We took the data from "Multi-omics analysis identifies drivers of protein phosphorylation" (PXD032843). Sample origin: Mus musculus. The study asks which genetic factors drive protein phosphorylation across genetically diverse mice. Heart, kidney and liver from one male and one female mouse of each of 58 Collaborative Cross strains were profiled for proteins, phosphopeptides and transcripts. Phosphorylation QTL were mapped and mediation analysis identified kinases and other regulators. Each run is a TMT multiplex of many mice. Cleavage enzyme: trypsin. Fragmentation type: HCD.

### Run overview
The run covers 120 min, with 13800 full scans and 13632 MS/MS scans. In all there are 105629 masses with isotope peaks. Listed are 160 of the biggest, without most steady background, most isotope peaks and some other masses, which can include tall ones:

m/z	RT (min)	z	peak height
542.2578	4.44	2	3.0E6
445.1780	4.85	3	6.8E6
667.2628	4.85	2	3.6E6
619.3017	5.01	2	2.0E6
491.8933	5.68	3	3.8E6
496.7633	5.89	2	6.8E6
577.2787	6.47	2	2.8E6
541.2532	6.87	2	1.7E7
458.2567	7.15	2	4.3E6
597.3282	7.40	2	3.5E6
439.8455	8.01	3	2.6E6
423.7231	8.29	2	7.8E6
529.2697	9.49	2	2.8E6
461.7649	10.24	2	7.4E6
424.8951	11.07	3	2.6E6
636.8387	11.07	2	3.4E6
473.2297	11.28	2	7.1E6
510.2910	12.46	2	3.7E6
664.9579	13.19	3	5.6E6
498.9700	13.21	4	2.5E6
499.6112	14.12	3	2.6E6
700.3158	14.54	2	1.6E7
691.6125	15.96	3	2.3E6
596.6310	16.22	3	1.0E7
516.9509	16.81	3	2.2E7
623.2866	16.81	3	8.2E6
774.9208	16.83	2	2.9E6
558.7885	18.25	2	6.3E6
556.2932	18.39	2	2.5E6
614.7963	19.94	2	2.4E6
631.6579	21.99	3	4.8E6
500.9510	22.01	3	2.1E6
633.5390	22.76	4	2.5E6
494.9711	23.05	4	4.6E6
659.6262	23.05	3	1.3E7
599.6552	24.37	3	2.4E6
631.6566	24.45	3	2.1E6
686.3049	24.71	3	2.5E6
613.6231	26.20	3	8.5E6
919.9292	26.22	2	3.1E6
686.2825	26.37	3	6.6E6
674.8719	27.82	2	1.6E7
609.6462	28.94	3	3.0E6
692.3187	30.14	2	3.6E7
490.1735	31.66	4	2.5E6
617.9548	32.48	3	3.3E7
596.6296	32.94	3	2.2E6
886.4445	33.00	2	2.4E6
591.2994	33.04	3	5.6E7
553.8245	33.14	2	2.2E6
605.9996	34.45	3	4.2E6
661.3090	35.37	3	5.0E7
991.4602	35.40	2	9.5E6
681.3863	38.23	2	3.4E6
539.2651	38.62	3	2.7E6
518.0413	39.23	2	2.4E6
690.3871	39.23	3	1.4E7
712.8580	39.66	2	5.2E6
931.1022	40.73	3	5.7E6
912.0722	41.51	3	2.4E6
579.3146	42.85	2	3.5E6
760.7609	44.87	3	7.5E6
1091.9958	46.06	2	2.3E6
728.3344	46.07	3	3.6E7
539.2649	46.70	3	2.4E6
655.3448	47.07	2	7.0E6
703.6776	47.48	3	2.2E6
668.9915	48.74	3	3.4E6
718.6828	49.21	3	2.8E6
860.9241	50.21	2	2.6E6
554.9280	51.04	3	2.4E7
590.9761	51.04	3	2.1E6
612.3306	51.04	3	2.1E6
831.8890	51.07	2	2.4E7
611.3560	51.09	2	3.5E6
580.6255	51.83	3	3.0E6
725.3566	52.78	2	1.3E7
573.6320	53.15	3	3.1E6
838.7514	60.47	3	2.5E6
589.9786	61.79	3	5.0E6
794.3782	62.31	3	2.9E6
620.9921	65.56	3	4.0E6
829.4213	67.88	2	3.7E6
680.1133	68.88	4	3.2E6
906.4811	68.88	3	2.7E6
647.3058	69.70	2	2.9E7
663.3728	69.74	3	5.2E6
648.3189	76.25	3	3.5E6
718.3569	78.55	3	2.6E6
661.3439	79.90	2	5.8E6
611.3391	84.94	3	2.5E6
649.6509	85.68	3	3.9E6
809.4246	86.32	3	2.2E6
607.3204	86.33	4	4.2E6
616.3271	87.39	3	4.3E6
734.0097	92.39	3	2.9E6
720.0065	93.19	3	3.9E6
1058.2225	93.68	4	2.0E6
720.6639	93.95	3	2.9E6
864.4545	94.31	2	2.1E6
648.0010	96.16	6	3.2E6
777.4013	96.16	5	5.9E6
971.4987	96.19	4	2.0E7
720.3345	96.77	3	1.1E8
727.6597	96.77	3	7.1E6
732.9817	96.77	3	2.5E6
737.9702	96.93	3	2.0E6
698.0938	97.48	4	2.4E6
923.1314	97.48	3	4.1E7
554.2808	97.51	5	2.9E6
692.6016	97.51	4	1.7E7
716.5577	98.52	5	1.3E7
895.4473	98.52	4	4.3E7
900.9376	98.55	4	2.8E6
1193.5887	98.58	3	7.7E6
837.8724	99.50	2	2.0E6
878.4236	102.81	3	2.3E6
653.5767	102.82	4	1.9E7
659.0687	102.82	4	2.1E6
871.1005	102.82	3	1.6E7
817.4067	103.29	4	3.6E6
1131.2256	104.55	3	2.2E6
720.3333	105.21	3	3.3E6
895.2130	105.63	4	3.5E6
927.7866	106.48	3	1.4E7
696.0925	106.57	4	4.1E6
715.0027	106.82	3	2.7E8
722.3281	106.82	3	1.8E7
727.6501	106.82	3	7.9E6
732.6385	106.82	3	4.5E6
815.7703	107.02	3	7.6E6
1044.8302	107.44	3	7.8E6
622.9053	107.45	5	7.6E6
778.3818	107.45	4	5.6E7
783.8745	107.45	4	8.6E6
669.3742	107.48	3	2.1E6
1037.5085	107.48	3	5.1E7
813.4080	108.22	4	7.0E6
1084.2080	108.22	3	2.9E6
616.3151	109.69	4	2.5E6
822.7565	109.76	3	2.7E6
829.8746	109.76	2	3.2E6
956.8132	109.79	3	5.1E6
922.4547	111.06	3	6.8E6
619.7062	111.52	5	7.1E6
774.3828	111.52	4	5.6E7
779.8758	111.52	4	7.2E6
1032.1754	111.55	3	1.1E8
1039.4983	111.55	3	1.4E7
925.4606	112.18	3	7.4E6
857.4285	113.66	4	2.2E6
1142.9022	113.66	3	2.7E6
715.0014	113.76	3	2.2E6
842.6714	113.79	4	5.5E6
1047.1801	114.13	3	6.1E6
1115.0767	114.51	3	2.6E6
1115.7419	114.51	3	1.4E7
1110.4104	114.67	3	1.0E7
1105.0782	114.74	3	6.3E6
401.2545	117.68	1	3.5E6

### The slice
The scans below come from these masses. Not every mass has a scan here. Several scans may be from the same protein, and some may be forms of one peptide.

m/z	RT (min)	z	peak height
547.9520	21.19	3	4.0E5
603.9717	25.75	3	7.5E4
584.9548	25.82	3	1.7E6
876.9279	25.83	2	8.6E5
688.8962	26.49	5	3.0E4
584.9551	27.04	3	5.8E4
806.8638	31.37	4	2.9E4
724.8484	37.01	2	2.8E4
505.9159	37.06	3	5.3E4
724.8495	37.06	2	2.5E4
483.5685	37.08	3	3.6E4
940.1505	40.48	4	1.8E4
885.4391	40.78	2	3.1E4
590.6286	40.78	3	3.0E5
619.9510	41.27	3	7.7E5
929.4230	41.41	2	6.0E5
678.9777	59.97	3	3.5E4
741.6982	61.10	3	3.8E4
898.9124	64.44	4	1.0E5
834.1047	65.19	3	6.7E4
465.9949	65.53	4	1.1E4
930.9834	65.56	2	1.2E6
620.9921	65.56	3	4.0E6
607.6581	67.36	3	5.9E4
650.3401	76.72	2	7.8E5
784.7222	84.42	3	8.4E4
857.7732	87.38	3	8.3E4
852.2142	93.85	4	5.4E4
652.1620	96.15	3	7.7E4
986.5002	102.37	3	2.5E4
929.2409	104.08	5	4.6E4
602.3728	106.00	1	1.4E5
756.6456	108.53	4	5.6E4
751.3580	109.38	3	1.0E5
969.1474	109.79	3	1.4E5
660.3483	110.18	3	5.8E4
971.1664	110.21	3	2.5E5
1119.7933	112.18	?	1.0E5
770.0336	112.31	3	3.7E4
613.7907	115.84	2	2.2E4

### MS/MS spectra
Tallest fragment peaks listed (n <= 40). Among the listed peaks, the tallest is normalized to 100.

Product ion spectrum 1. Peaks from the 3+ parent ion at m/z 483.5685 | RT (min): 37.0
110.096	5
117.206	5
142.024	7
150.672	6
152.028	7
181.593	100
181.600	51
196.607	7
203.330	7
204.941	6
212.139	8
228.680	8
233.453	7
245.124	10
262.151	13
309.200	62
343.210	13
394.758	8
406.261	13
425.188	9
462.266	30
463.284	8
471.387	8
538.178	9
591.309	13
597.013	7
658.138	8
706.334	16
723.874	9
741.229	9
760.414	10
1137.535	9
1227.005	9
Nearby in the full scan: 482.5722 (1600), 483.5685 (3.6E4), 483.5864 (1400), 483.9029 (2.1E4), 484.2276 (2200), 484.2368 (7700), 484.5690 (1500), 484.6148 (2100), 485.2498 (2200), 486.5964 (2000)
Candidates:
1) [TMTpro]-TGS[Phospho]LDESLSR, 0.99
Protein: Proline rich basic protein 1 (Prob1, A0A087WR45)
Peaks accounted for: y2-NH3 = 245.124 | y2 = 262.151 | b1 = 406.261 | y4 = 462.266 | b2 = 463.284 | y5 = 591.309 | y6 = 706.334 | b5-H3PO4 = 760.414

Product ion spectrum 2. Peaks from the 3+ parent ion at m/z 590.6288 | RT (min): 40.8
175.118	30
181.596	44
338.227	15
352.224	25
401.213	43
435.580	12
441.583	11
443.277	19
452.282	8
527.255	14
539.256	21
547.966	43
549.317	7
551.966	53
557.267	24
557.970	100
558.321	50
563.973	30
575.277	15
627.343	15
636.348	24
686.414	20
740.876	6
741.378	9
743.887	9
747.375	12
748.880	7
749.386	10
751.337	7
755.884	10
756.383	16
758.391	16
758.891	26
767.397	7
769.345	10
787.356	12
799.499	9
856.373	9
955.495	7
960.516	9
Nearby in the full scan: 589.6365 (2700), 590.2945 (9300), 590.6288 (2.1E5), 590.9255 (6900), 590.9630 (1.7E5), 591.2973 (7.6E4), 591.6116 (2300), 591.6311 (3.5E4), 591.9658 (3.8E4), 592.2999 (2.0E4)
Candidates:
1) [TMTpro]-RLEIS[Phospho]PDSSPER, 0.90
2) [TMTpro]-RLEISPDSS[Phospho]PER, 0.05
Protein: Plakophilin-2 (Pkp2, Q9CQ73)
Peaks accounted for, taking the likeliest candidate: y1 = 175.118 | b3 2+ = 352.224 | y3 = 401.213 | b5-H3PO4 2+ = 443.277 | b7-H3PO4 2+ = 549.317 | y5-H2O = 557.267 | prec-H3PO4 3+ = 557.970 | y5 = 575.277 | b9-H3PO4 2+ = 636.348 | b3-NH3 = 686.414 | y7-H2O = 769.345 | y7 = 787.356 | b4-NH3 = 799.499 | y8-H3PO4 = 856.373

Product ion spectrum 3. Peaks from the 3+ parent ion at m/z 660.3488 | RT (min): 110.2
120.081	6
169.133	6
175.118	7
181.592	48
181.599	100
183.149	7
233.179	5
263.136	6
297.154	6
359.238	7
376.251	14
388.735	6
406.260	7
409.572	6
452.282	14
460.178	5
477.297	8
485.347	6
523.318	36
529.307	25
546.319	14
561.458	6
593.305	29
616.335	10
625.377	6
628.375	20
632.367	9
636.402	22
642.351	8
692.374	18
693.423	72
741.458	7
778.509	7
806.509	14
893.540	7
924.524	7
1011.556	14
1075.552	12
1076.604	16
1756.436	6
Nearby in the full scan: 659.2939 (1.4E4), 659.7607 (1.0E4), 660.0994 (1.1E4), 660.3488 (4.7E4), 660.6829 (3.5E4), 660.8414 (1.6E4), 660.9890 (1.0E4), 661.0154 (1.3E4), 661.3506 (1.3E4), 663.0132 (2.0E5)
Candidates:
1) [TMTpro]-FALGLSGGS[Phospho]LVSM[Oxidation]LAR, 0.95
Protein: 6-phosphogluconolactonase (Pgls, Q9CQ60)
Peaks accounted for: F immonium = 120.081 | y1 = 175.118 | y5 2+ = 297.154 | y3 = 359.238 | b1 = 452.282 | b2 = 523.318 | y5-CH4SO = 529.307 | y5 = 593.305 | y6-CH4SO = 628.375 | b3 = 636.402 | y6 = 692.374 | b4 = 693.423 | y7-CH4SO = 741.458 | a5 = 778.509 | b5 = 806.509 | b6 = 893.540 | y11-H3PO4 = 1075.552 | b9-H3PO4 = 1076.604

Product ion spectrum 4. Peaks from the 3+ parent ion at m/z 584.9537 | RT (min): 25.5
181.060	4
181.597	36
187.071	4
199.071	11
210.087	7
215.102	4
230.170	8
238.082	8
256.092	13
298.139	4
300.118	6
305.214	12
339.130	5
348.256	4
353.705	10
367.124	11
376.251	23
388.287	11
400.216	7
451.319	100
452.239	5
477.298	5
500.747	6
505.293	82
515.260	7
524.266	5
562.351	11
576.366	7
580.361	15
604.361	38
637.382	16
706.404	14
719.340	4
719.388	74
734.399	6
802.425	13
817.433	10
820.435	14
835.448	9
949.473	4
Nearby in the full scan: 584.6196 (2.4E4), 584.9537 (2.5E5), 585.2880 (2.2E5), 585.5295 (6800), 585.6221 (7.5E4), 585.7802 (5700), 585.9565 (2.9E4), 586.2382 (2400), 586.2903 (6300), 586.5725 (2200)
Candidates:
1) [TMTpro]-AEVDTES[Phospho]GEK[TMTpro], 0.99
Protein: Isoform 2 of Sarcalumenin (Srl, Q7TQ48-1)
Peaks accounted for: int. GE = 187.071 | int. VD = 215.102 | cleaved tag = 305.214 | a1 = 348.256 | y4-H3PO4 2+ = 353.705 | b1 = 376.251 | y1 = 451.319 | a2 = 477.298 | b2 = 505.293 | y2-H2O = 562.351 | a3 = 576.366 | y2 = 580.361 | b3 = 604.361 | y3 = 637.382 | y4-H3PO4 = 706.404 | b4 = 719.388 | b5-H2O = 802.425 | b5 = 820.435 | y5-H3PO4 = 835.448 | b6 = 949.473

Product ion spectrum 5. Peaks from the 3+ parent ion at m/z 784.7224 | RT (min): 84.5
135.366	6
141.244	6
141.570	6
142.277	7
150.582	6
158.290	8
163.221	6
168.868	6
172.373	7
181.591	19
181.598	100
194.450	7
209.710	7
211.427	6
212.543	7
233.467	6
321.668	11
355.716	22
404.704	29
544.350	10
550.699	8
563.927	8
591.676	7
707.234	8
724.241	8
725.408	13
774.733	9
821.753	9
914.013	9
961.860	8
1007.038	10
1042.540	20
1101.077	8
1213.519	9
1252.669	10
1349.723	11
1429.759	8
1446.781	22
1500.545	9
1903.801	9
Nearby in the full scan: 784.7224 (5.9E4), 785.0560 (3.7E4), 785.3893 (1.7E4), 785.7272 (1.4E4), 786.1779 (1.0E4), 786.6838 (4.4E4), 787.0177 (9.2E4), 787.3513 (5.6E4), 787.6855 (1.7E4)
Candidates:
1) [TMTpro]-RT[Phospho]PS[Phospho]PPPLPQWTQGVAR, 0.90
Protein: Proline rich basic protein 1 (Prob1, A0A087WR45)
Peaks accounted for: b2 2+ = 321.668 | b4-H3PO4 2+ = 404.704 | b2-H3PO4 = 544.350 | y9 = 1042.540 | y11 = 1252.669 | y12 = 1349.723 | y13-NH3 = 1429.759 | y13 = 1446.781

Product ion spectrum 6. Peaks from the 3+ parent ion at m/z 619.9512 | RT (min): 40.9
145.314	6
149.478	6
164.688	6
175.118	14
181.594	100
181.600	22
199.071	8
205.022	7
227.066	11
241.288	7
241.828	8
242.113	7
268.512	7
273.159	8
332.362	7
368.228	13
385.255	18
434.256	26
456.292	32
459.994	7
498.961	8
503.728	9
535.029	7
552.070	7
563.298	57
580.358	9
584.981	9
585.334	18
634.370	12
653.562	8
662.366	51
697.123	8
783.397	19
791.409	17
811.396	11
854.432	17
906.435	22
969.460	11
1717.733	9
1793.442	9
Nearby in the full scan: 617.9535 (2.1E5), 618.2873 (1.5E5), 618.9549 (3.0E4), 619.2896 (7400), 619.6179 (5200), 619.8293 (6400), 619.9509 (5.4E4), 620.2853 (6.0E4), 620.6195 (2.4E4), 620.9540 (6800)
Candidates:
1) [TMTpro]-EEVEDAS[Phospho]EEAPLR, 0.99
Protein: Isoform 2 of Sarcalumenin (Srl, Q7TQ48-1)
Peaks accounted for: y1 = 175.118 | y3-NH3 = 368.228 | y3 = 385.255 | b1 = 434.256 | y4 = 456.292 | b2 = 563.298 | y5 = 585.334 | a3 = 634.370 | b3 = 662.366 | y7-H3PO4 = 783.397 | b4 = 791.409 | y8-H3PO4 = 854.432 | b5 = 906.435 | y9-H3PO4 = 969.460

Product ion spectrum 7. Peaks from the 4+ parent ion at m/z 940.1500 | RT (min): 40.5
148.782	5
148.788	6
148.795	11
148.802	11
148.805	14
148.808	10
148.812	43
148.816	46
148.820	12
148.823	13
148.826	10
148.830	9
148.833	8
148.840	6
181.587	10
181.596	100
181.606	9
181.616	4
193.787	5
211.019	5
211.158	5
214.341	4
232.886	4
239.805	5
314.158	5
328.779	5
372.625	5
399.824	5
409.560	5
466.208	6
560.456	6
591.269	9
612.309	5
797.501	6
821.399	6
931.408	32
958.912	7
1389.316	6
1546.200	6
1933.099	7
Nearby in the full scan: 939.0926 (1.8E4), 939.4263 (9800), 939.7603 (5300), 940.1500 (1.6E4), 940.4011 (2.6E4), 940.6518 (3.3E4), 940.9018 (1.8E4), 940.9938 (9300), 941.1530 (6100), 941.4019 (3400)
Candidates:
1) [TMTpro]-EAEGEGNTGSDHQS[Phospho]TELDGTQDAIPAGDESEAR, 0.15
2) [TMTpro]-EAEGEGNTGS[Phospho]DHQSTELDGTQDAIPAGDESEAR, 0.15
3) [TMTpro]-EAEGEGNT[Phospho]GSDHQSTELDGTQDAIPAGDESEAR, 0.10
4) [TMTpro]-EAEGEGNTGSDHQST[Phospho]ELDGTQDAIPAGDESEAR, 0.10
5) something unlisted, 0.50
Protein: Isoform 2 of Sarcalumenin (Srl, Q7TQ48-1), if the peptide is right
Peaks accounted for, taking the likeliest candidate: y9 2+ = 466.208 | y5 = 591.269 | y9 = 931.408

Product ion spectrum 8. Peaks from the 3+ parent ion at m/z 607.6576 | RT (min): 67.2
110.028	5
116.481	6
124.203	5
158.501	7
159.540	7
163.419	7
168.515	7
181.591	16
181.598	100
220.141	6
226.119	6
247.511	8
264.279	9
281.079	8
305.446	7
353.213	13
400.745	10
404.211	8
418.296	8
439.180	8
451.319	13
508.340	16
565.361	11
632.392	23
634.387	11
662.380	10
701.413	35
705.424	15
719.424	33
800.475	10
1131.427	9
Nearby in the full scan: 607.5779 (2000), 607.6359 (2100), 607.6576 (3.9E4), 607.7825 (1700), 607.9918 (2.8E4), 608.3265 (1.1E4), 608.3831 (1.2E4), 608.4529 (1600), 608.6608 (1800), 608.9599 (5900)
Candidates:
1) [TMTpro]-IDVSVEAAS[Phospho]GGK[TMTpro], 0.98
Protein: Dihydrolipoyl dehydrogenase, mitochondrial (Dld, O08749)
Peaks accounted for: y5-H3PO4 2+ = 353.213 | b1 = 418.296 | y1 = 451.319 | y2 = 508.340 | y3 = 565.361 | b3 = 632.392 | y4-H3PO4 = 634.387 | b4-H2O = 701.413 | y5-H3PO4 = 705.424 | b4 = 719.424 | b5-H2O = 800.475

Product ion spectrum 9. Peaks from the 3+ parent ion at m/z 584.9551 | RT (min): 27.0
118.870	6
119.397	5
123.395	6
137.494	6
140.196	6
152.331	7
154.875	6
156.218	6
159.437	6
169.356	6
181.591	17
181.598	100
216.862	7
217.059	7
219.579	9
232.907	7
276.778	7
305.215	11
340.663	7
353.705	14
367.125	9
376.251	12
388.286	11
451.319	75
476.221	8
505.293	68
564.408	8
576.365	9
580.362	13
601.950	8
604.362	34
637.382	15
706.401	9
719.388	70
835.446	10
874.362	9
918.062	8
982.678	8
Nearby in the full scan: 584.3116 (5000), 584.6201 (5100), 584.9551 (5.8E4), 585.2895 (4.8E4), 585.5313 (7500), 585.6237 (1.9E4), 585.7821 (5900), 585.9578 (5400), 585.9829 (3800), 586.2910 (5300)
The same precursor as scan 4, but 2 min later. The peaks in common include that scan's b1, b2, b3, b4, y1, y2 and y3.
Candidates:
1) [TMTpro]-AEVDTES[Phospho]GEK[TMTpro], 0.98
Protein: Isoform 2 of Sarcalumenin (Srl, Q7TQ48-1)
Peaks accounted for: cleaved tag = 305.215 | y4-H3PO4 2+ = 353.705 | b1 = 376.251 | y1 = 451.319 | b2 = 505.293 | a3 = 576.365 | y2 = 580.362 | b3 = 604.362 | y3 = 637.382 | y4-H3PO4 = 706.401 | b4 = 719.388 | y5-H3PO4 = 835.446

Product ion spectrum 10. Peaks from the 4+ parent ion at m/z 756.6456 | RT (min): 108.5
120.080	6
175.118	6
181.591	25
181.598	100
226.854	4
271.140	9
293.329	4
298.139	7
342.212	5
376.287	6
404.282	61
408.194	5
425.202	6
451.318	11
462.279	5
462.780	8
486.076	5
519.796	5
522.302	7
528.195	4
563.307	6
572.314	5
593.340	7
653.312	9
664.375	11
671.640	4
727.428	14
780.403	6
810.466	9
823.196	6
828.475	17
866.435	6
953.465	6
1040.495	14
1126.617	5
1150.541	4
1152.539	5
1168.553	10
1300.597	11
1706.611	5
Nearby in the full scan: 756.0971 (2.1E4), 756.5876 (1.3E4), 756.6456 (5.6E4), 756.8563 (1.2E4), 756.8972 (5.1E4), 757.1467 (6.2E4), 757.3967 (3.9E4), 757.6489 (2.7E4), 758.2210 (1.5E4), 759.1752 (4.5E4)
Candidates:
1) [TMTpro]-VPPETIDSVIVGNVMQSSSDAAYLAR, 0.90
Protein: 3-ketoacyl-CoA thiolase, mitochondrial (Acaa2, Q8BWT1)
Peaks accounted for: y1 = 175.118 | int. VGN = 271.140 | y3-NH3 = 342.212 | a1 = 376.287 | b1 = 404.282 | int. PPET = 425.202 | y4 = 522.302 | y5 = 593.340 | int. PPETID = 653.312 | y6 = 664.375 | b4 = 727.428 | b5-H2O = 810.466 | b5 = 828.475 | y8 = 866.435 | y9 = 953.465 | y10 = 1040.495 | y11-H2O = 1150.541 | y11 = 1168.553

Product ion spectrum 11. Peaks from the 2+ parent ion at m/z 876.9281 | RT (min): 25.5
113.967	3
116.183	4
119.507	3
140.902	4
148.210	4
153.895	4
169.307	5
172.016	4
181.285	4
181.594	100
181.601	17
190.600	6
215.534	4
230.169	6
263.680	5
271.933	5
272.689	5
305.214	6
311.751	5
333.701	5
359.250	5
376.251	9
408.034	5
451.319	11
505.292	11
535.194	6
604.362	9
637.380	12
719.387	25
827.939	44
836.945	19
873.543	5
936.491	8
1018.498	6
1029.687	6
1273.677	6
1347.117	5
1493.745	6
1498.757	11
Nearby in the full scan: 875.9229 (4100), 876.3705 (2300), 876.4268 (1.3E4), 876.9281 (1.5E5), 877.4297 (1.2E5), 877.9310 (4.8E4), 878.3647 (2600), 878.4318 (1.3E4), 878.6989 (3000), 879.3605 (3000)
Same neutral mass as scan 9, at another charge. Shared peaks include scan 9's b1, b2, b3, b4, y1 and y3.
Candidates:
1) [TMTpro]-AEVDTES[Phospho]GEK[TMTpro], 0.75
2) [TMTpro]-AEVDT[Phospho]ESGEK[TMTpro], 0.25
Protein: Isoform 2 of Sarcalumenin (Srl, Q7TQ48-1)
Peaks accounted for, taking the likeliest candidate: cleaved tag = 305.214 | b1 = 376.251 | y1 = 451.319 | b2 = 505.292 | b3 = 604.362 | y3 = 637.380 | b4 = 719.387 | prec-H3PO4 2+ = 827.939 | y6-H3PO4 = 936.491 | b7-H3PO4 = 1018.498

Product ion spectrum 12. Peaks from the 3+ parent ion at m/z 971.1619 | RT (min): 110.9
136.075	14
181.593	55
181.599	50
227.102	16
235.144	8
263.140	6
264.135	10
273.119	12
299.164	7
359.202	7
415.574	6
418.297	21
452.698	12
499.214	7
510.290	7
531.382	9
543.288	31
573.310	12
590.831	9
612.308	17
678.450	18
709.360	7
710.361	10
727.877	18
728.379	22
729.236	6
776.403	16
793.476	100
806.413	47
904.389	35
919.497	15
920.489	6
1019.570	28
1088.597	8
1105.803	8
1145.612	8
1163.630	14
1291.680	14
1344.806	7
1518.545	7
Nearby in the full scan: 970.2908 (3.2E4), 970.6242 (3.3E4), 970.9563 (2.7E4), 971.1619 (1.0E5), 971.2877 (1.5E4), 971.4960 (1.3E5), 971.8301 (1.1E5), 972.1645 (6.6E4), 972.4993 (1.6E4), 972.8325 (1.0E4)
Candidates:
1) [TMTpro]-LLFDPESGQYVEVLLPPS[Phospho]PSPSR, 0.98
Protein: Proline rich basic protein 1 (Prob1, A0A087WR45)
Peaks accounted for: Y immonium = 136.075 | int. PE = 227.102 | y5-H2O 2+ = 263.140 | int. SGQ = 273.119 | y3 = 359.202 | b1 = 418.297 | y8 2+ = 452.698 | int. PESGQ = 499.214 | b2 = 531.382 | y5 = 543.288 | y6-H3PO4 = 612.308 | b3 = 678.450 | y7-H3PO4 = 709.360 | b4 = 793.476 | y8-H3PO4 = 806.413 | y8 = 904.389 | y9-H3PO4 = 919.497 | b6 = 1019.570 | b7-H2O = 1088.597 | b8-H2O = 1145.612 | b8 = 1163.630 | b9 = 1291.680

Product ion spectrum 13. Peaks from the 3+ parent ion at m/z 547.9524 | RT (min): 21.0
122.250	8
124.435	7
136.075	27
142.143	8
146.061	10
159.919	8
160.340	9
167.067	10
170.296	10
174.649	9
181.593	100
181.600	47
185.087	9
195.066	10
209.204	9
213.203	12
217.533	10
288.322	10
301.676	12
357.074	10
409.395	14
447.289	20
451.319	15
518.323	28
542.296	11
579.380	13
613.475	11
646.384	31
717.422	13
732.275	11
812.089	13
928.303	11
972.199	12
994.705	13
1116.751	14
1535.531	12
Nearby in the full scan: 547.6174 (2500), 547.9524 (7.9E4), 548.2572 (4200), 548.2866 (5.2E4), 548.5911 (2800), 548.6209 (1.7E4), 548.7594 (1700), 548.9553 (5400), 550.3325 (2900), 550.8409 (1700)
Candidates:
1) [TMTpro]-AAAQYSS[Phospho]QK[TMTpro], 0.50
2) [TMTpro]-AAAQYS[Phospho]SQK[TMTpro], 0.35
3) [TMTpro]-AAAQY[Phospho]SSQK[TMTpro], 0.10
Protein: Plakophilin-2 (Pkp2, Q9CQ73)
Peaks accounted for, taking the likeliest candidate: Y immonium = 136.075 | b2 = 447.289 | y1 = 451.319 | b3 = 518.323 | y2 = 579.380 | b4 = 646.384

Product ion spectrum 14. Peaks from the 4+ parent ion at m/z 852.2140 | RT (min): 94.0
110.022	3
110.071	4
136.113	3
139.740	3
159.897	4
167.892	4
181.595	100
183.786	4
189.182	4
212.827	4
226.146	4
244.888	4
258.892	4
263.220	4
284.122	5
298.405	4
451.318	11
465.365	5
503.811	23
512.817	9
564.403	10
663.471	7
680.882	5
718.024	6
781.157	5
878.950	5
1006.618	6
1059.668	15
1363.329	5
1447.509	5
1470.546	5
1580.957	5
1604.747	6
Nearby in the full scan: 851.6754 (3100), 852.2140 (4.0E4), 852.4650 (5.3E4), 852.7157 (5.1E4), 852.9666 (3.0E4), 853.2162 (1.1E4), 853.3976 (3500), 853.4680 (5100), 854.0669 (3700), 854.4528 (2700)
Candidates:
1) [TMTpro]-GEK[TMTpro]T[Phospho]PPDTELHQEPVPADLVLK[TMTpro], 0.85
2) something unlisted, 0.15
Protein: FYVE and coiled-coil domain-containing protein 1 (Fyco1, Q8VDC1)
Peaks accounted for: H immonium = 110.071 | int. PAD = 284.122 | y1 = 451.318 | b4-H3PO4 2+ = 503.811 | y2 = 564.403 | y3 = 663.471 | b10 2+ = 878.950 | b4-H3PO4 = 1006.618 | y7 = 1059.668

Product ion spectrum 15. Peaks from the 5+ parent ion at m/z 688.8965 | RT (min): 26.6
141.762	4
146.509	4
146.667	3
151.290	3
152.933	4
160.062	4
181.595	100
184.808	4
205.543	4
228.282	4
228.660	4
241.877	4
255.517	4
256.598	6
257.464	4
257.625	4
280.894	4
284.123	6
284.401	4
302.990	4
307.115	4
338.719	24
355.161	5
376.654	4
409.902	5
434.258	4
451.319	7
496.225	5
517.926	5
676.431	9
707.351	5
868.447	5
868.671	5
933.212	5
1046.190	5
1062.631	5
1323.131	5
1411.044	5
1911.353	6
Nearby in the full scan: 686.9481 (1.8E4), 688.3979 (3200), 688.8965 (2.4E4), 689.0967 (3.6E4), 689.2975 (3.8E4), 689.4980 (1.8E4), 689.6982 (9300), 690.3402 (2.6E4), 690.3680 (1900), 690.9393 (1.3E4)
Candidates:
1) [TMTpro]-EESGEDSGDGASSEEEGST[Phospho]PGEAGEPQK[TMTpro], 0.25
2) [TMTpro]-EESGEDSGDGASSEEEGS[Phospho]TPGEAGEPQK[TMTpro], 0.10
3) [TMTpro]-EESGEDS[Phospho]GDGASSEEEGSTPGEAGEPQK[TMTpro], 0.10
4) [TMTpro]-EESGEDSGDGAS[Phospho]SEEEGSTPGEAGEPQK[TMTpro], 0.10
5) something unlisted, 0.45
Protein: Isoform 2 of Sarcalumenin (Srl, Q7TQ48-1), if the peptide is right
Peaks accounted for, taking the likeliest candidate: y3 2+ = 338.719 | b1 = 434.258 | y1 = 451.319 | y3 = 676.431 | b4 = 707.351

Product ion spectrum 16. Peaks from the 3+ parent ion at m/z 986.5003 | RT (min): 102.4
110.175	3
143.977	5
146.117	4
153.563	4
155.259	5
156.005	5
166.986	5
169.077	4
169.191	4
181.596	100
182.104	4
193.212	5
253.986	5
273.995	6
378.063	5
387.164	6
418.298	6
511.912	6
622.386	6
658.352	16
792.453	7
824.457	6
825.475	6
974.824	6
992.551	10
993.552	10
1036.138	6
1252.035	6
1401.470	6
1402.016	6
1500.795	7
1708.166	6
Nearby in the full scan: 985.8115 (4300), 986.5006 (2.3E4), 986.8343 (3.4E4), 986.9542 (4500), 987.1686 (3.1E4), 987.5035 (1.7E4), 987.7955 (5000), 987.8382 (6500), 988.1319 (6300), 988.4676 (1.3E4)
Candidates:
1) [TMTpro]-LFGTS[Phospho]PAAEVTPSPPEPAPALEAPAR, 0.40
2) [TMTpro]-LFGTSPAAEVTPS[Phospho]PPEPAPALEAPAR, 0.05
3) [TMTpro]-LFGT[Phospho]SPAAEVTPSPPEPAPALEAPAR, 0.05
4) something unlisted, 0.50
Protein: Rab-like protein 6 (Rabl6, Q5U3K5), if the peptide is right
Peaks accounted for, taking the likeliest candidate: b1 = 418.298 | b3 = 622.386 | y13 2+ = 658.352 | b5-H3PO4 = 792.453 | y8 = 824.457 | y10 = 992.551 | y10 13C = 993.552

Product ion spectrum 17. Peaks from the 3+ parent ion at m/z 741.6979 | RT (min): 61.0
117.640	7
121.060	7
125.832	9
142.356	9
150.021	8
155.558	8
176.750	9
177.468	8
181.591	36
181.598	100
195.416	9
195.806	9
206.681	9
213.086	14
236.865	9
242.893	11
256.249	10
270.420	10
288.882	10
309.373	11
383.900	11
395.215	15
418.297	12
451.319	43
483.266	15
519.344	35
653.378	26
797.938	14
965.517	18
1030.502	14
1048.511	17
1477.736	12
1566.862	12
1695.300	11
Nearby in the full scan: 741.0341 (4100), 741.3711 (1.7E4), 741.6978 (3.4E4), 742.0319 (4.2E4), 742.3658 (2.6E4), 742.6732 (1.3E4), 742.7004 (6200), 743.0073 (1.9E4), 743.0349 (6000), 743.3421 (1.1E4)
Candidates:
1) [TMTpro]-LTSS[Phospho]C[Carbamidomethyl]PDLPSQSDK[TMTpro], 0.55
2) [TMTpro]-LTS[Phospho]SC[Carbamidomethyl]PDLPSQSDK[TMTpro], 0.35
Protein: Syntaxin-17 (Stx17, Q9D0I4)
Peaks accounted for, taking the likeliest candidate: b1 = 418.297 | y1 = 451.319 | y6 2+ = 483.266 | b2 = 519.344 | y3 = 653.378 | y6 = 965.517

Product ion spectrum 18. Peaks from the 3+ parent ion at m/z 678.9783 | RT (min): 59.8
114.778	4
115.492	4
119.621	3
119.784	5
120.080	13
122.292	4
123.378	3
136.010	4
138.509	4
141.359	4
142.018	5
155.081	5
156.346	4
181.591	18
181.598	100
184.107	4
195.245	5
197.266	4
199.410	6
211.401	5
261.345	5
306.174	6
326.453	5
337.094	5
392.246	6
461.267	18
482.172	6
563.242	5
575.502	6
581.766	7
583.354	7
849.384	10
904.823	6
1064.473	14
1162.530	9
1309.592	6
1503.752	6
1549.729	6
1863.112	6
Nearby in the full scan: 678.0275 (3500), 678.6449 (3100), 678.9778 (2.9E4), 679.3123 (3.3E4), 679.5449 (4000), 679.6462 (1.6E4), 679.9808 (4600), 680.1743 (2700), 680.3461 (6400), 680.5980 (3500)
Candidates:
1) [TMTpro]-SS[Phospho]PAFPGGTSSAWENR, 0.90
Protein: Proline rich basic protein 1 (Prob1, A0A087WR45)
Peaks accounted for: F immonium = 120.080 | b1 = 392.246 | b2-H3PO4 = 461.267 | y7 = 849.384 | y10 = 1064.473

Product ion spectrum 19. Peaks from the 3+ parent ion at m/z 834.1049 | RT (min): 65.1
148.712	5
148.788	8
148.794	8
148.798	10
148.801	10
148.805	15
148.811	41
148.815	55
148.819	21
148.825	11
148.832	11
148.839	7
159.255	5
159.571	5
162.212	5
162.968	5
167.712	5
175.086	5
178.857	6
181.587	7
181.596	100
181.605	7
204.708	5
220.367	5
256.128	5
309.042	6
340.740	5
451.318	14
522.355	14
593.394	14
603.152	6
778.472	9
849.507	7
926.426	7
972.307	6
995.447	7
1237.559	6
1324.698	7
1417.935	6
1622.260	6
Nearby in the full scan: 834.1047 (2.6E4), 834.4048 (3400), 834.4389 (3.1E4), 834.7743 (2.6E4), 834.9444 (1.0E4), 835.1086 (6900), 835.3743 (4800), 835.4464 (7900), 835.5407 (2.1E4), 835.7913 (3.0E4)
Candidates:
1) [TMTpro]-QSS[Phospho]APASPAASAAGLAGQAAK[TMTpro], 0.55
2) [TMTpro]-QS[Phospho]SAPASPAASAAGLAGQAAK[TMTpro], 0.35
3) something unlisted, 0.10
Protein: Calcium/calmodulin-dependent protein kinase II gamma (Camk2g, A0A286YCW8)
Peaks accounted for, taking the likeliest candidate: y1 = 451.318 | y2 = 522.355 | y3 = 593.394 | y5 = 778.472 | y6 = 849.507 | b6 = 926.426 | b7-H2O = 995.447

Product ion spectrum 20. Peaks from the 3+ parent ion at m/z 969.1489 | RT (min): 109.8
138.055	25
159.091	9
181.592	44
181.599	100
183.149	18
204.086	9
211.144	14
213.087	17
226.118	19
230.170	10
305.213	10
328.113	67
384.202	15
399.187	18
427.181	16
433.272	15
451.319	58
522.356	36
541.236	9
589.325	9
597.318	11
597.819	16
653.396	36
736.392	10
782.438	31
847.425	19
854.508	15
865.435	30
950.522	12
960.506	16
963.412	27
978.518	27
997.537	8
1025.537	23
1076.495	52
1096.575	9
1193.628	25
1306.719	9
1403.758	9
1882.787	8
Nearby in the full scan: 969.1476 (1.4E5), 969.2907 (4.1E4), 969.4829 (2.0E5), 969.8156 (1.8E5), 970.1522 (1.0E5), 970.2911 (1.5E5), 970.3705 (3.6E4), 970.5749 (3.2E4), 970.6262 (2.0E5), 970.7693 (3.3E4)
Candidates:
1) [TMTpro]-QSS[Phospho]FEIPDDVPLPAGWEMAK[TMTpro], 0.50
2) [TMTpro]-QS[Phospho]SFEIPDDVPLPAGWEMAK[TMTpro], 0.45
Protein: Transcriptional coactivator YAP1 (Yap1, P46938)
Peaks accounted for, taking the likeliest candidate: W immonium = 159.091 | int. IP-CO = 183.149 | int. IP = 211.144 | int. PD = 213.087 | int. PAG = 226.118 | cleaved tag = 305.213 | int. PDD = 328.113 | int. PDDV = 427.181 | b1 = 433.272 | y1 = 451.319 | y2 = 522.356 | int. PAGWE = 541.236 | b3-H3PO4 = 589.325 | y8 2+ = 597.318 | y3 = 653.396 | b4-H3PO4 = 736.392 | y4 = 782.438 | b5-H3PO4 = 865.435 | b5 = 963.412 | b6-H3PO4 = 978.518 | y6 = 1025.537 | b6 = 1076.495 | y7 = 1096.575 | y8 = 1193.628 | y9 = 1306.719 | y10 = 1403.758

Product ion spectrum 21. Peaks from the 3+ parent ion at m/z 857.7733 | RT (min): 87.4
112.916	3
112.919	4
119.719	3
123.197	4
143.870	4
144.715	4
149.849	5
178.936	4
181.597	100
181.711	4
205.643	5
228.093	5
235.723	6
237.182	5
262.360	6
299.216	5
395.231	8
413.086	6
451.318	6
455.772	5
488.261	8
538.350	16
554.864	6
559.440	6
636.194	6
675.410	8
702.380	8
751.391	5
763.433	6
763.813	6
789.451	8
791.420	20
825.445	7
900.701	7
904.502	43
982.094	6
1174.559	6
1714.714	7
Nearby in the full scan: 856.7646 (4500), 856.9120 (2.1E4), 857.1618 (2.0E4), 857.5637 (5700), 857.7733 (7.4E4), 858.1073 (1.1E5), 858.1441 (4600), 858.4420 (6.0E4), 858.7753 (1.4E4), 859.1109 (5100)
Candidates:
1) [TMTpro]-AQESALPS[Phospho]PIAFADGGHSK[TMTpro], 0.90
Protein: Coiled-coil domain-containing protein 141 (Ccdc141, E9Q8Q6)
Peaks accounted for: y5 2+ = 395.231 | y1 = 451.318 | y7 2+ = 488.261 | y2 = 538.350 | y3 = 675.410 | y11 2+ = 702.380 | y5 = 789.451 | b5 = 791.420 | b6 = 904.502

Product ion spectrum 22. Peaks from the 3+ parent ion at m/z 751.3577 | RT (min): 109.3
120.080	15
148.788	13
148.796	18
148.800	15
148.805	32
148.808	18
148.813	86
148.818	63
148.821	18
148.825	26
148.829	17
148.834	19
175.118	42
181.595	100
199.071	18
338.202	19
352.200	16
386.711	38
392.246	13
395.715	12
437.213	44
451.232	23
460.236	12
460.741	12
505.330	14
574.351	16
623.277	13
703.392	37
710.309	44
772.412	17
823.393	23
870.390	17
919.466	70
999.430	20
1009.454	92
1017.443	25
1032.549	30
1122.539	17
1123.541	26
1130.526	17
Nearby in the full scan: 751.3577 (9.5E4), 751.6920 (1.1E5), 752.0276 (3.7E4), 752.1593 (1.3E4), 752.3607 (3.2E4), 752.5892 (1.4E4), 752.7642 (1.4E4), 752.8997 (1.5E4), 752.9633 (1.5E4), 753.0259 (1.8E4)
Candidates:
1) [TMTpro]-SLS[Phospho]ESELIGELSADFDR, 0.99
Protein: Calpastatin (Cast, P51125)
Peaks accounted for: F immonium = 120.080 | y1 = 175.118 | b1 = 392.246 | y3 = 437.213 | b2 = 505.330 | b3-H3PO4 = 574.351 | y5 = 623.277 | b4-H3PO4 = 703.392 | y6 = 710.309 | y7 = 823.393 | b5-H2O = 870.390 | b6-H3PO4 = 919.466 | b6-H2O = 999.430 | y9 = 1009.454 | b6 = 1017.443 | b7-H3PO4 = 1032.549 | y10 = 1122.539 | b7 = 1130.526

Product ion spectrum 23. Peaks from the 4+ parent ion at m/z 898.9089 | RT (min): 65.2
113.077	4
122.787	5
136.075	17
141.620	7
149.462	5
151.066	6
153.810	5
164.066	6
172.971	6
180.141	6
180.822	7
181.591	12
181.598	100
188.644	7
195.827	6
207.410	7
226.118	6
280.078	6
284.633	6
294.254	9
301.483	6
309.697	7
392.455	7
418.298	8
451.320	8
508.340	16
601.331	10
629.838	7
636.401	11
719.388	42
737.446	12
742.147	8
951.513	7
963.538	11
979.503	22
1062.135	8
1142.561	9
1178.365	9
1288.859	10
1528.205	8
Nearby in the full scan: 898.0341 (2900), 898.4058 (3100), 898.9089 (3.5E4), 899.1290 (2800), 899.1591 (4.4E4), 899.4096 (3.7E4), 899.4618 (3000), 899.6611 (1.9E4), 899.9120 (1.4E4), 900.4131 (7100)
Candidates:
1) [TMTpro]-LGEDPYYT[Phospho]EN[Deamidated]GGGQGYSSGPGASPETQGK[TMTpro], 0.80
2) something unlisted, 0.20
Protein: Hematopoietic progenitor cell antigen CD34 (Cd34, Q64314), if the peptide is right
Peaks accounted for: Y immonium = 136.075 | int. PGA = 226.118 | b1 = 418.298 | y1 = 451.320 | y2 = 508.340 | y10-NH3 2+ = 629.838 | y3 = 636.401 | b4 = 719.388 | y4 = 737.446 | a6 = 951.513 | y6 = 963.538 | b6 = 979.503 | b7 = 1142.561

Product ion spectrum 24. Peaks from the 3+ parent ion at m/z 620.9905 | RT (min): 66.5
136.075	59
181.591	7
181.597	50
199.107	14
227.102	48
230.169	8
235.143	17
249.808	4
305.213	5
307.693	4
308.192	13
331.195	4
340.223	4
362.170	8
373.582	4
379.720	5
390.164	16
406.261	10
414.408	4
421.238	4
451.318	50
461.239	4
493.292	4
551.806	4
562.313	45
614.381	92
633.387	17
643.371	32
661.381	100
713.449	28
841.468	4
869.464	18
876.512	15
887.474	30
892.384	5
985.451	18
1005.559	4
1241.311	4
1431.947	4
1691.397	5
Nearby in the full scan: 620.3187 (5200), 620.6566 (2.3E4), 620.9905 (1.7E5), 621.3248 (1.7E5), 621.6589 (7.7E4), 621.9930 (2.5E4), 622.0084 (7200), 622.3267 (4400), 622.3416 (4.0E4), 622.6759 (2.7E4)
Candidates:
1) [TMTpro]-TSS[Phospho]VPEYVYK[TMTpro], 0.95
Protein: Plakophilin-2 (Pkp2, Q9CQ73)
Peaks accounted for: Y immonium = 136.075 | int. PE-CO = 199.107 | int. PE = 227.102 | cleaved tag = 305.213 | y2 2+ = 307.693 | int. PEY = 390.164 | b1 = 406.261 | y1 = 451.318 | b2 = 493.292 | y6 2+ = 551.806 | b3-H3PO4 = 562.313 | y2 = 614.381 | b4-H3PO4 = 661.381 | y3 = 713.449 | y4 = 876.512 | b6-H3PO4 = 887.474 | b6 = 985.451 | y5 = 1005.559

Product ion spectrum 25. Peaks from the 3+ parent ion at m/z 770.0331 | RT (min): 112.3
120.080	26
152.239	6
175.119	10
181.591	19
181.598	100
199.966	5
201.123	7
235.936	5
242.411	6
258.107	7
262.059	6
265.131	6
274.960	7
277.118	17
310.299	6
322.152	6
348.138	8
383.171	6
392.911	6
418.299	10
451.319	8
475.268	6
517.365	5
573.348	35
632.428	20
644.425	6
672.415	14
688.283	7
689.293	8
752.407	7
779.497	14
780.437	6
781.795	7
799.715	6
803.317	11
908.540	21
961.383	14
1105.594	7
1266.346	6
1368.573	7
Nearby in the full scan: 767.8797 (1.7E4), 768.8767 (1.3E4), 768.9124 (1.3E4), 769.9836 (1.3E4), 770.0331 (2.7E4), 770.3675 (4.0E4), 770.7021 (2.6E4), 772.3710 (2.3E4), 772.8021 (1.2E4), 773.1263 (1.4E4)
Candidates:
1) [TMTpro]-ITIFEVLESADGS[Phospho]EEER, 0.95
Protein: Bone morphogenetic protein 10 (Bmp10, Q9R229)
Peaks accounted for: F immonium = 120.080 | y1 = 175.119 | b1 = 418.299 | b3 = 632.428 | y6-H3PO4 = 688.283 | b4 = 779.497 | y7-H3PO4 = 803.317 | b5 = 908.540 | y9-H3PO4 = 961.383

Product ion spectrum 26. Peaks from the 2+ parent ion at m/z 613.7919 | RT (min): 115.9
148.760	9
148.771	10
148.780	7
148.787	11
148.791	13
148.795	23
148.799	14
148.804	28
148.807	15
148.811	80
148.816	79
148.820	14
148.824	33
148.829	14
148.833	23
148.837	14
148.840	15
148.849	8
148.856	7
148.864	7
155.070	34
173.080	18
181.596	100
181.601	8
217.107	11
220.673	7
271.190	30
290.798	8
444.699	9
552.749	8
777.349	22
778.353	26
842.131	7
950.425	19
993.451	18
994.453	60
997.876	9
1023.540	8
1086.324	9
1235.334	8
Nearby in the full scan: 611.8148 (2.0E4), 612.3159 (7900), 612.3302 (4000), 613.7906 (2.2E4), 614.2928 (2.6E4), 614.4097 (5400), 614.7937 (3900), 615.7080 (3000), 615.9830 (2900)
Candidates: unidentified

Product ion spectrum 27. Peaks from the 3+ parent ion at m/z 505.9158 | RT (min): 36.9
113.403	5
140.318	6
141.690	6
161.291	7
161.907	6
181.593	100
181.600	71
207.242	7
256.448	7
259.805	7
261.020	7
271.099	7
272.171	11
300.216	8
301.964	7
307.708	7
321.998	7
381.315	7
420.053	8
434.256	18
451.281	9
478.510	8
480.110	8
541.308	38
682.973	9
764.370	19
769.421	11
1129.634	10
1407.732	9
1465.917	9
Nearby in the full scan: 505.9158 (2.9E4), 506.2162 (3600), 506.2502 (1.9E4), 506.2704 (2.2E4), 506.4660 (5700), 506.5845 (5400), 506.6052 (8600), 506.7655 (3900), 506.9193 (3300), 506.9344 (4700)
Candidates:
1) [TMTpro]-EQSDISIS[Phospho]PR, 0.70
2) [TMTpro]-EQSDIS[Phospho]ISPR, 0.25
Protein: Arginine/serine-rich coiled-coil protein 2 (Rsrc2, S4R2L4)
Peaks accounted for, taking the likeliest candidate: y2 = 272.171 | b1 = 434.256 | y5-H3PO4 = 541.308 | b4 = 764.370 | y7-H3PO4 = 769.421

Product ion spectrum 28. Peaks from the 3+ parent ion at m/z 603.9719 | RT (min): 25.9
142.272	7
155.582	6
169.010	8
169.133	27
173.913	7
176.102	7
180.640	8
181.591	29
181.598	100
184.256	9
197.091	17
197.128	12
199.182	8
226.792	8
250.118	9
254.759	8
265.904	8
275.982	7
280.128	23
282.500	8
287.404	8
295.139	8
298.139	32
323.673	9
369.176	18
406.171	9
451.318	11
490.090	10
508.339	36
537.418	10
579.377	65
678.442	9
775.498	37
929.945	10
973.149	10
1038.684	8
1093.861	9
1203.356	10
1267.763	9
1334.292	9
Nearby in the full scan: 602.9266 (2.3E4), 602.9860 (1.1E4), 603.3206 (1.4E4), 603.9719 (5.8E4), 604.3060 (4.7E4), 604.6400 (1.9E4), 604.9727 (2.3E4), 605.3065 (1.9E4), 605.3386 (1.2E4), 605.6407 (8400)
Candidates:
1) [Acetyl]-ATTAQQS[Phospho]PQPVAGK[TMTpro], 0.65
2) [Acetyl]-AT[Phospho]TAQQSPQPVAGK[TMTpro], 0.15
3) [Acetyl]-ATT[Phospho]AQQSPQPVAGK[TMTpro], 0.05
Protein: THUMP domain-containing protein 1 (Thumpd1, Q99J36)
Peaks accounted for, taking the likeliest candidate: b2-H2O = 197.091 | b3-H2O = 298.139 | b4-H2O = 369.176 | y1 = 451.318 | y2 = 508.339 | y3 = 579.377 | y4 = 678.442 | y5 = 775.498

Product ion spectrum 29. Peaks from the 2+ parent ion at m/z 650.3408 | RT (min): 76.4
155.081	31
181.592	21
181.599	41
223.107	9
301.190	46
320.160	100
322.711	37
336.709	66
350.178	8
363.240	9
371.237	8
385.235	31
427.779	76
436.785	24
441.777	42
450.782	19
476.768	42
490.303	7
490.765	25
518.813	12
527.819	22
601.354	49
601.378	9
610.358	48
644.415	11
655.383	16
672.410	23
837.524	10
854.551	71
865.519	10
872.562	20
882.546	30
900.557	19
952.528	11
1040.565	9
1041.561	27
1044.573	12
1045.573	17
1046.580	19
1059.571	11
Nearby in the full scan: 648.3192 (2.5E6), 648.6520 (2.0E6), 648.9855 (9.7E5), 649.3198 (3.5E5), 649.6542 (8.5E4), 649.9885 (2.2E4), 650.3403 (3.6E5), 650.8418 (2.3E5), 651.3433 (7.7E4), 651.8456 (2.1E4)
Candidates:
1) [TMTpro]-RAS[Phospho]APLPGF, 0.99
Protein: Heat shock protein beta-6 (Hspb6, Q5EBG6)
Peaks accounted for: y2 = 223.107 | y3 = 320.160 | b4-H3PO4 2+ = 336.709 | b5-H3PO4 2+ = 385.235 | b6-H3PO4 2+ = 441.777 | b7-H3PO4 2+ = 490.303 | b6 2+ = 490.765 | b8-H3PO4 2+ = 518.813 | prec-H3PO4 2+ = 601.354 | b3-H3PO4 = 601.378 | b4-H3PO4 = 672.410 | b6-H3PO4 = 882.546 | b7-H2O = 1059.571

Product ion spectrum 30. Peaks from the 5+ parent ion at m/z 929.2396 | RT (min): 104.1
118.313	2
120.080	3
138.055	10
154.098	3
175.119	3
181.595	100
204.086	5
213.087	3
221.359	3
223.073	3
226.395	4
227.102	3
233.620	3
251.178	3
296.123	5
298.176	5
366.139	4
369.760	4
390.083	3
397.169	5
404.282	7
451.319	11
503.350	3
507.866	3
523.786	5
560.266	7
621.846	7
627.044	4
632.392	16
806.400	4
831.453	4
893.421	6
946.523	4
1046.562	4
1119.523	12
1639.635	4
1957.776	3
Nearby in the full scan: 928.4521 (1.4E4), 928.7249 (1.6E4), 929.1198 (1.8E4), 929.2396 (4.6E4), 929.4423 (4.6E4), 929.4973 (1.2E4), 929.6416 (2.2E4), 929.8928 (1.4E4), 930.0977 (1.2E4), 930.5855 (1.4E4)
Candidates:
1) [TMTpro]-VVEPSETLTIVSETPTEVHPEPS[Phospho]PSTMDFPESSTTDVQR isolated at M+2, 0.20
2) [TMTpro]-VVEPSETLT[Phospho]IVSETPTEVHPEPSPSTMDFPESSTTDVQR isolated at M+2, 0.10
3) [TMTpro]-VVEPSETLTIVSET[Phospho]PTEVHPEPSPSTMDFPESSTTDVQR isolated at M+2, 0.10
4) [TMTpro]-VVEPSETLTIVSETPTEVHPEPSPS[Phospho]TMDFPESSTTDVQR isolated at M+2, 0.05
5) something unlisted, 0.55
Protein: Protein SON (Son, Q9QX47), if the peptide is right
Peaks accounted for, taking the likeliest candidate: F immonium = 120.080 | y1 = 175.119 | b1 = 404.282 | b2 = 503.350 | y10 2+ = 560.266 | b3 = 632.392 | y7 = 806.400 | y8 = 893.421 | b7 = 1046.562 | y10 = 1119.523

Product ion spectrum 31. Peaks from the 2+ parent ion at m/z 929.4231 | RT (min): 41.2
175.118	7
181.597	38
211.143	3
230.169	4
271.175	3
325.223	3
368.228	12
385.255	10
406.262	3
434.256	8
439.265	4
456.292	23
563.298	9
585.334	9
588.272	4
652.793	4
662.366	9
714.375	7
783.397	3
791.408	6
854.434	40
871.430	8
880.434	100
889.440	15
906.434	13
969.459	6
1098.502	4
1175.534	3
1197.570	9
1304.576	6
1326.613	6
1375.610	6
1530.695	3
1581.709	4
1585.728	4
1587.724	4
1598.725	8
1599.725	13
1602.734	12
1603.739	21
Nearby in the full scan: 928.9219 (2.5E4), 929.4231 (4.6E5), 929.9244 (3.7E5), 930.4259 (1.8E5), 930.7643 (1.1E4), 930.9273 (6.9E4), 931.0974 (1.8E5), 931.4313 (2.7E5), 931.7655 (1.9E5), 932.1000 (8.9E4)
Same neutral mass as scan 6, at another charge and at about the same time. Recurring here: scan 6's b2, b3, b4, b5, y1, y3, y4 and y5.
Candidates:
1) [TMTpro]-EEVEDAS[Phospho]EEAPLR, 0.99
Protein: Isoform 2 of Sarcalumenin (Srl, Q7TQ48-1)
Peaks accounted for: y1 = 175.118 | int. PL = 211.143 | y2-NH3 = 271.175 | y3-NH3 = 368.228 | y3 = 385.255 | a1 = 406.262 | b1 = 434.256 | y4-NH3 = 439.265 | y4 = 456.292 | b2 = 563.298 | y5 = 585.334 | b3 = 662.366 | y6 = 714.375 | y7-H3PO4 = 783.397 | b4 = 791.408 | y8-H3PO4 = 854.434 | prec-H3PO4 2+ = 880.434 | b5 = 906.434 | y9-H3PO4 = 969.459 | y10-H3PO4 = 1098.502 | b8-H3PO4 = 1175.534 | y11-H3PO4 = 1197.570 | b9-H3PO4 = 1304.576 | y12-H3PO4 = 1326.613 | b10-H3PO4 = 1375.610

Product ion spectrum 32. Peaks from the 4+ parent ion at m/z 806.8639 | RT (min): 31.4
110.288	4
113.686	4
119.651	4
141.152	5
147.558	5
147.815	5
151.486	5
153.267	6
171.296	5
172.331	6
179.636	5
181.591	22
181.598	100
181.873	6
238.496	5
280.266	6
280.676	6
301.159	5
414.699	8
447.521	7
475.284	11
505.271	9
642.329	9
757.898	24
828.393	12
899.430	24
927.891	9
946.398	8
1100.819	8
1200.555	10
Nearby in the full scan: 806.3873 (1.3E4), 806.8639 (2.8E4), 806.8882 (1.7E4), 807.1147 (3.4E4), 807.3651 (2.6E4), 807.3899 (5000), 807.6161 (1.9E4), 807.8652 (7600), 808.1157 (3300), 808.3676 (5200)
Candidates:
1) [TMTpro]-TS[Phospho]PADHGGSVGSESGGSAVDSVAGEHSVSGR, 0.40
2) [TMTpro]-T[Phospho]SPADHGGSVGSESGGSAVDSVAGEHSVSGR, 0.05
3) something unlisted, 0.55
Protein: E3 ubiquitin-protein ligase UBR4 (Ubr4, A2AN08), if the peptide is right
Peaks accounted for, taking the likeliest candidate: y3-H2O = 301.159 | y8 2+ = 414.699 | b2-H3PO4 = 475.284 | y5 = 505.271 | y6 = 642.329 | y8 = 828.393 | y9 = 899.430 | b17 2+ = 927.891 | y12 = 1200.555

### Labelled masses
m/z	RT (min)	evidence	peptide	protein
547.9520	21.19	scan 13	[TMTpro]-AAAQYSS[Phospho]QK[TMTpro] (site uncertain)	Pkp2
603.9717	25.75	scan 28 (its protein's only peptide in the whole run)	[Acetyl]-ATTAQQS[Phospho]PQPVAGK[TMTpro] (site uncertain)	Thumpd1 (rests on one peptide)
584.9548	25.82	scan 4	[TMTpro]-AEVDTES[Phospho]GEK[TMTpro]	Srl
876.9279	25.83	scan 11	[TMTpro]-AEVDTES[Phospho]GEK[TMTpro] (site uncertain)	Srl
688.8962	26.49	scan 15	[TMTpro]-EESGEDSGDGASSEEEGST[Phospho]PGEAGEPQK[TMTpro] (only a guess)	Srl, if the peptide is right
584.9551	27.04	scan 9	[TMTpro]-AEVDTES[Phospho]GEK[TMTpro]	Srl
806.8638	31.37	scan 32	[TMTpro]-TS[Phospho]PADHGGSVGSESGGSAVDSVAGEHSVSGR (only a guess)	Ubr4, if the peptide is right
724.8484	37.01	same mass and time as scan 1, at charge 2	[TMTpro]-TGS[Phospho]LDESLSR	Prob1
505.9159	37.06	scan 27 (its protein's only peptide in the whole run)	[TMTpro]-EQSDISIS[Phospho]PR (site uncertain)	Rsrc2 (rests on one peptide)
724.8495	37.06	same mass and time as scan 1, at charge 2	[TMTpro]-TGS[Phospho]LDESLSR	Prob1
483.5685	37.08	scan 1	[TMTpro]-TGS[Phospho]LDESLSR	Prob1
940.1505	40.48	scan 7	[TMTpro]-EAEGEGNTGSDHQS[Phospho]TELDGTQDAIPAGDESEAR (only a guess)	Srl, if the peptide is right
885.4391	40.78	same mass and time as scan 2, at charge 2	[TMTpro]-RLEIS[Phospho]PDSSPER (site uncertain)	Pkp2
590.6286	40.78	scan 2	[TMTpro]-RLEIS[Phospho]PDSSPER (site uncertain)	Pkp2
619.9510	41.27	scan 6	[TMTpro]-EEVEDAS[Phospho]EEAPLR	Srl
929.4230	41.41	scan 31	[TMTpro]-EEVEDAS[Phospho]EEAPLR	Srl
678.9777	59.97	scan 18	[TMTpro]-SS[Phospho]PAFPGGTSSAWENR	Prob1
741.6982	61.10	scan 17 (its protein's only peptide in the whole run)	[TMTpro]-LTSS[Phospho]C[Carbamidomethyl]PDLPSQSDK[TMTpro] (site uncertain)	Stx17 (rests on one peptide)
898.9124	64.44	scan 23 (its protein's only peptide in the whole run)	[TMTpro]-LGEDPYYT[Phospho]EN[Deamidated]GGGQGYSSGPGASPETQGK[TMTpro] (uncertain)	Cd34, if the peptide is right (rests on one peptide)
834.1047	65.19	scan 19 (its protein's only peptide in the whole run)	[TMTpro]-QSS[Phospho]APASPAASAAGLAGQAAK[TMTpro] (site uncertain)	Camk2g (rests on one peptide)
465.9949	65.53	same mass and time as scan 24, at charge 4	[TMTpro]-TSS[Phospho]VPEYVYK[TMTpro]	Pkp2
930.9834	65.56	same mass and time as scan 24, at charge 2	[TMTpro]-TSS[Phospho]VPEYVYK[TMTpro]	Pkp2
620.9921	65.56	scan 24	[TMTpro]-TSS[Phospho]VPEYVYK[TMTpro]	Pkp2
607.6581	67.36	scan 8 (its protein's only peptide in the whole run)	[TMTpro]-IDVSVEAAS[Phospho]GGK[TMTpro]	Dld (rests on one peptide)
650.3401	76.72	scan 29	[TMTpro]-RAS[Phospho]APLPGF	Hspb6
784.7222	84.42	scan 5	[TMTpro]-RT[Phospho]PS[Phospho]PPPLPQWTQGVAR	Prob1
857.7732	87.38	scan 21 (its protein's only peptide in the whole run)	[TMTpro]-AQESALPS[Phospho]PIAFADGGHSK[TMTpro]	Ccdc141 (rests on one peptide)
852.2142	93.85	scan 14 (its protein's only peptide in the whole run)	[TMTpro]-GEK[TMTpro]T[Phospho]PPDTELHQEPVPADLVLK[TMTpro]	Fyco1 (rests on one peptide)
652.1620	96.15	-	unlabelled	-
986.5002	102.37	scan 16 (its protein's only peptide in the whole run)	[TMTpro]-LFGTS[Phospho]PAAEVTPSPPEPAPALEAPAR (only a guess)	Rabl6, if the peptide is right (rests on one peptide)
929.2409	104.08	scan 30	[TMTpro]-VVEPSETLTIVSETPTEVHPEPS[Phospho]PSTMDFPESSTTDVQR isolated at M+2 (only a guess)	Son, if the peptide is right
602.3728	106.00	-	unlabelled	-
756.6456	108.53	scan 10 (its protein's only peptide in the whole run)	[TMTpro]-VPPETIDSVIVGNVMQSSSDAAYLAR	Acaa2 (rests on one peptide)
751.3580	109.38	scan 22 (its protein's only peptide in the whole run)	[TMTpro]-SLS[Phospho]ESELIGELSADFDR	Cast (rests on one peptide)
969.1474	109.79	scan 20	[TMTpro]-QSS[Phospho]FEIPDDVPLPAGWEMAK[TMTpro] (site uncertain)	Yap1
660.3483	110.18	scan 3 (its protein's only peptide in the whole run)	[TMTpro]-FALGLSGGS[Phospho]LVSM[Oxidation]LAR	Pgls (rests on one peptide)
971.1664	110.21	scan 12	[TMTpro]-LLFDPESGQYVEVLLPPS[Phospho]PSPSR	Prob1
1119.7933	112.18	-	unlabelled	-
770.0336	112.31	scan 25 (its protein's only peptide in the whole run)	[TMTpro]-ITIFEVLESADGS[Phospho]EEER	Bmp10 (rests on one peptide)
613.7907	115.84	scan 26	unlabelled	-

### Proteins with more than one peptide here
- Scans 1, 5, 12 and 18: 4 peptides of Proline rich basic protein 1 (Prob1, A0A087WR45). These scans cover residues 232-241, 422-437, 448-464 and 896-918 of its 1010 residues.
- Scans 2, 13 and 24: 3 peptides of Plakophilin-2 (Pkp2, Q9CQ73). These scans cover residues 80-89, 126-134 and 147-158 of its 795 residues.
- Scans 4, 6, 9, 11 and 31: 2 peptides of Isoform 2 of Sarcalumenin (Srl, Q7TQ48-1). These scans cover residues 298-307 and 458-470 of its 910 residues. Scans 7 and 15 may belong here too.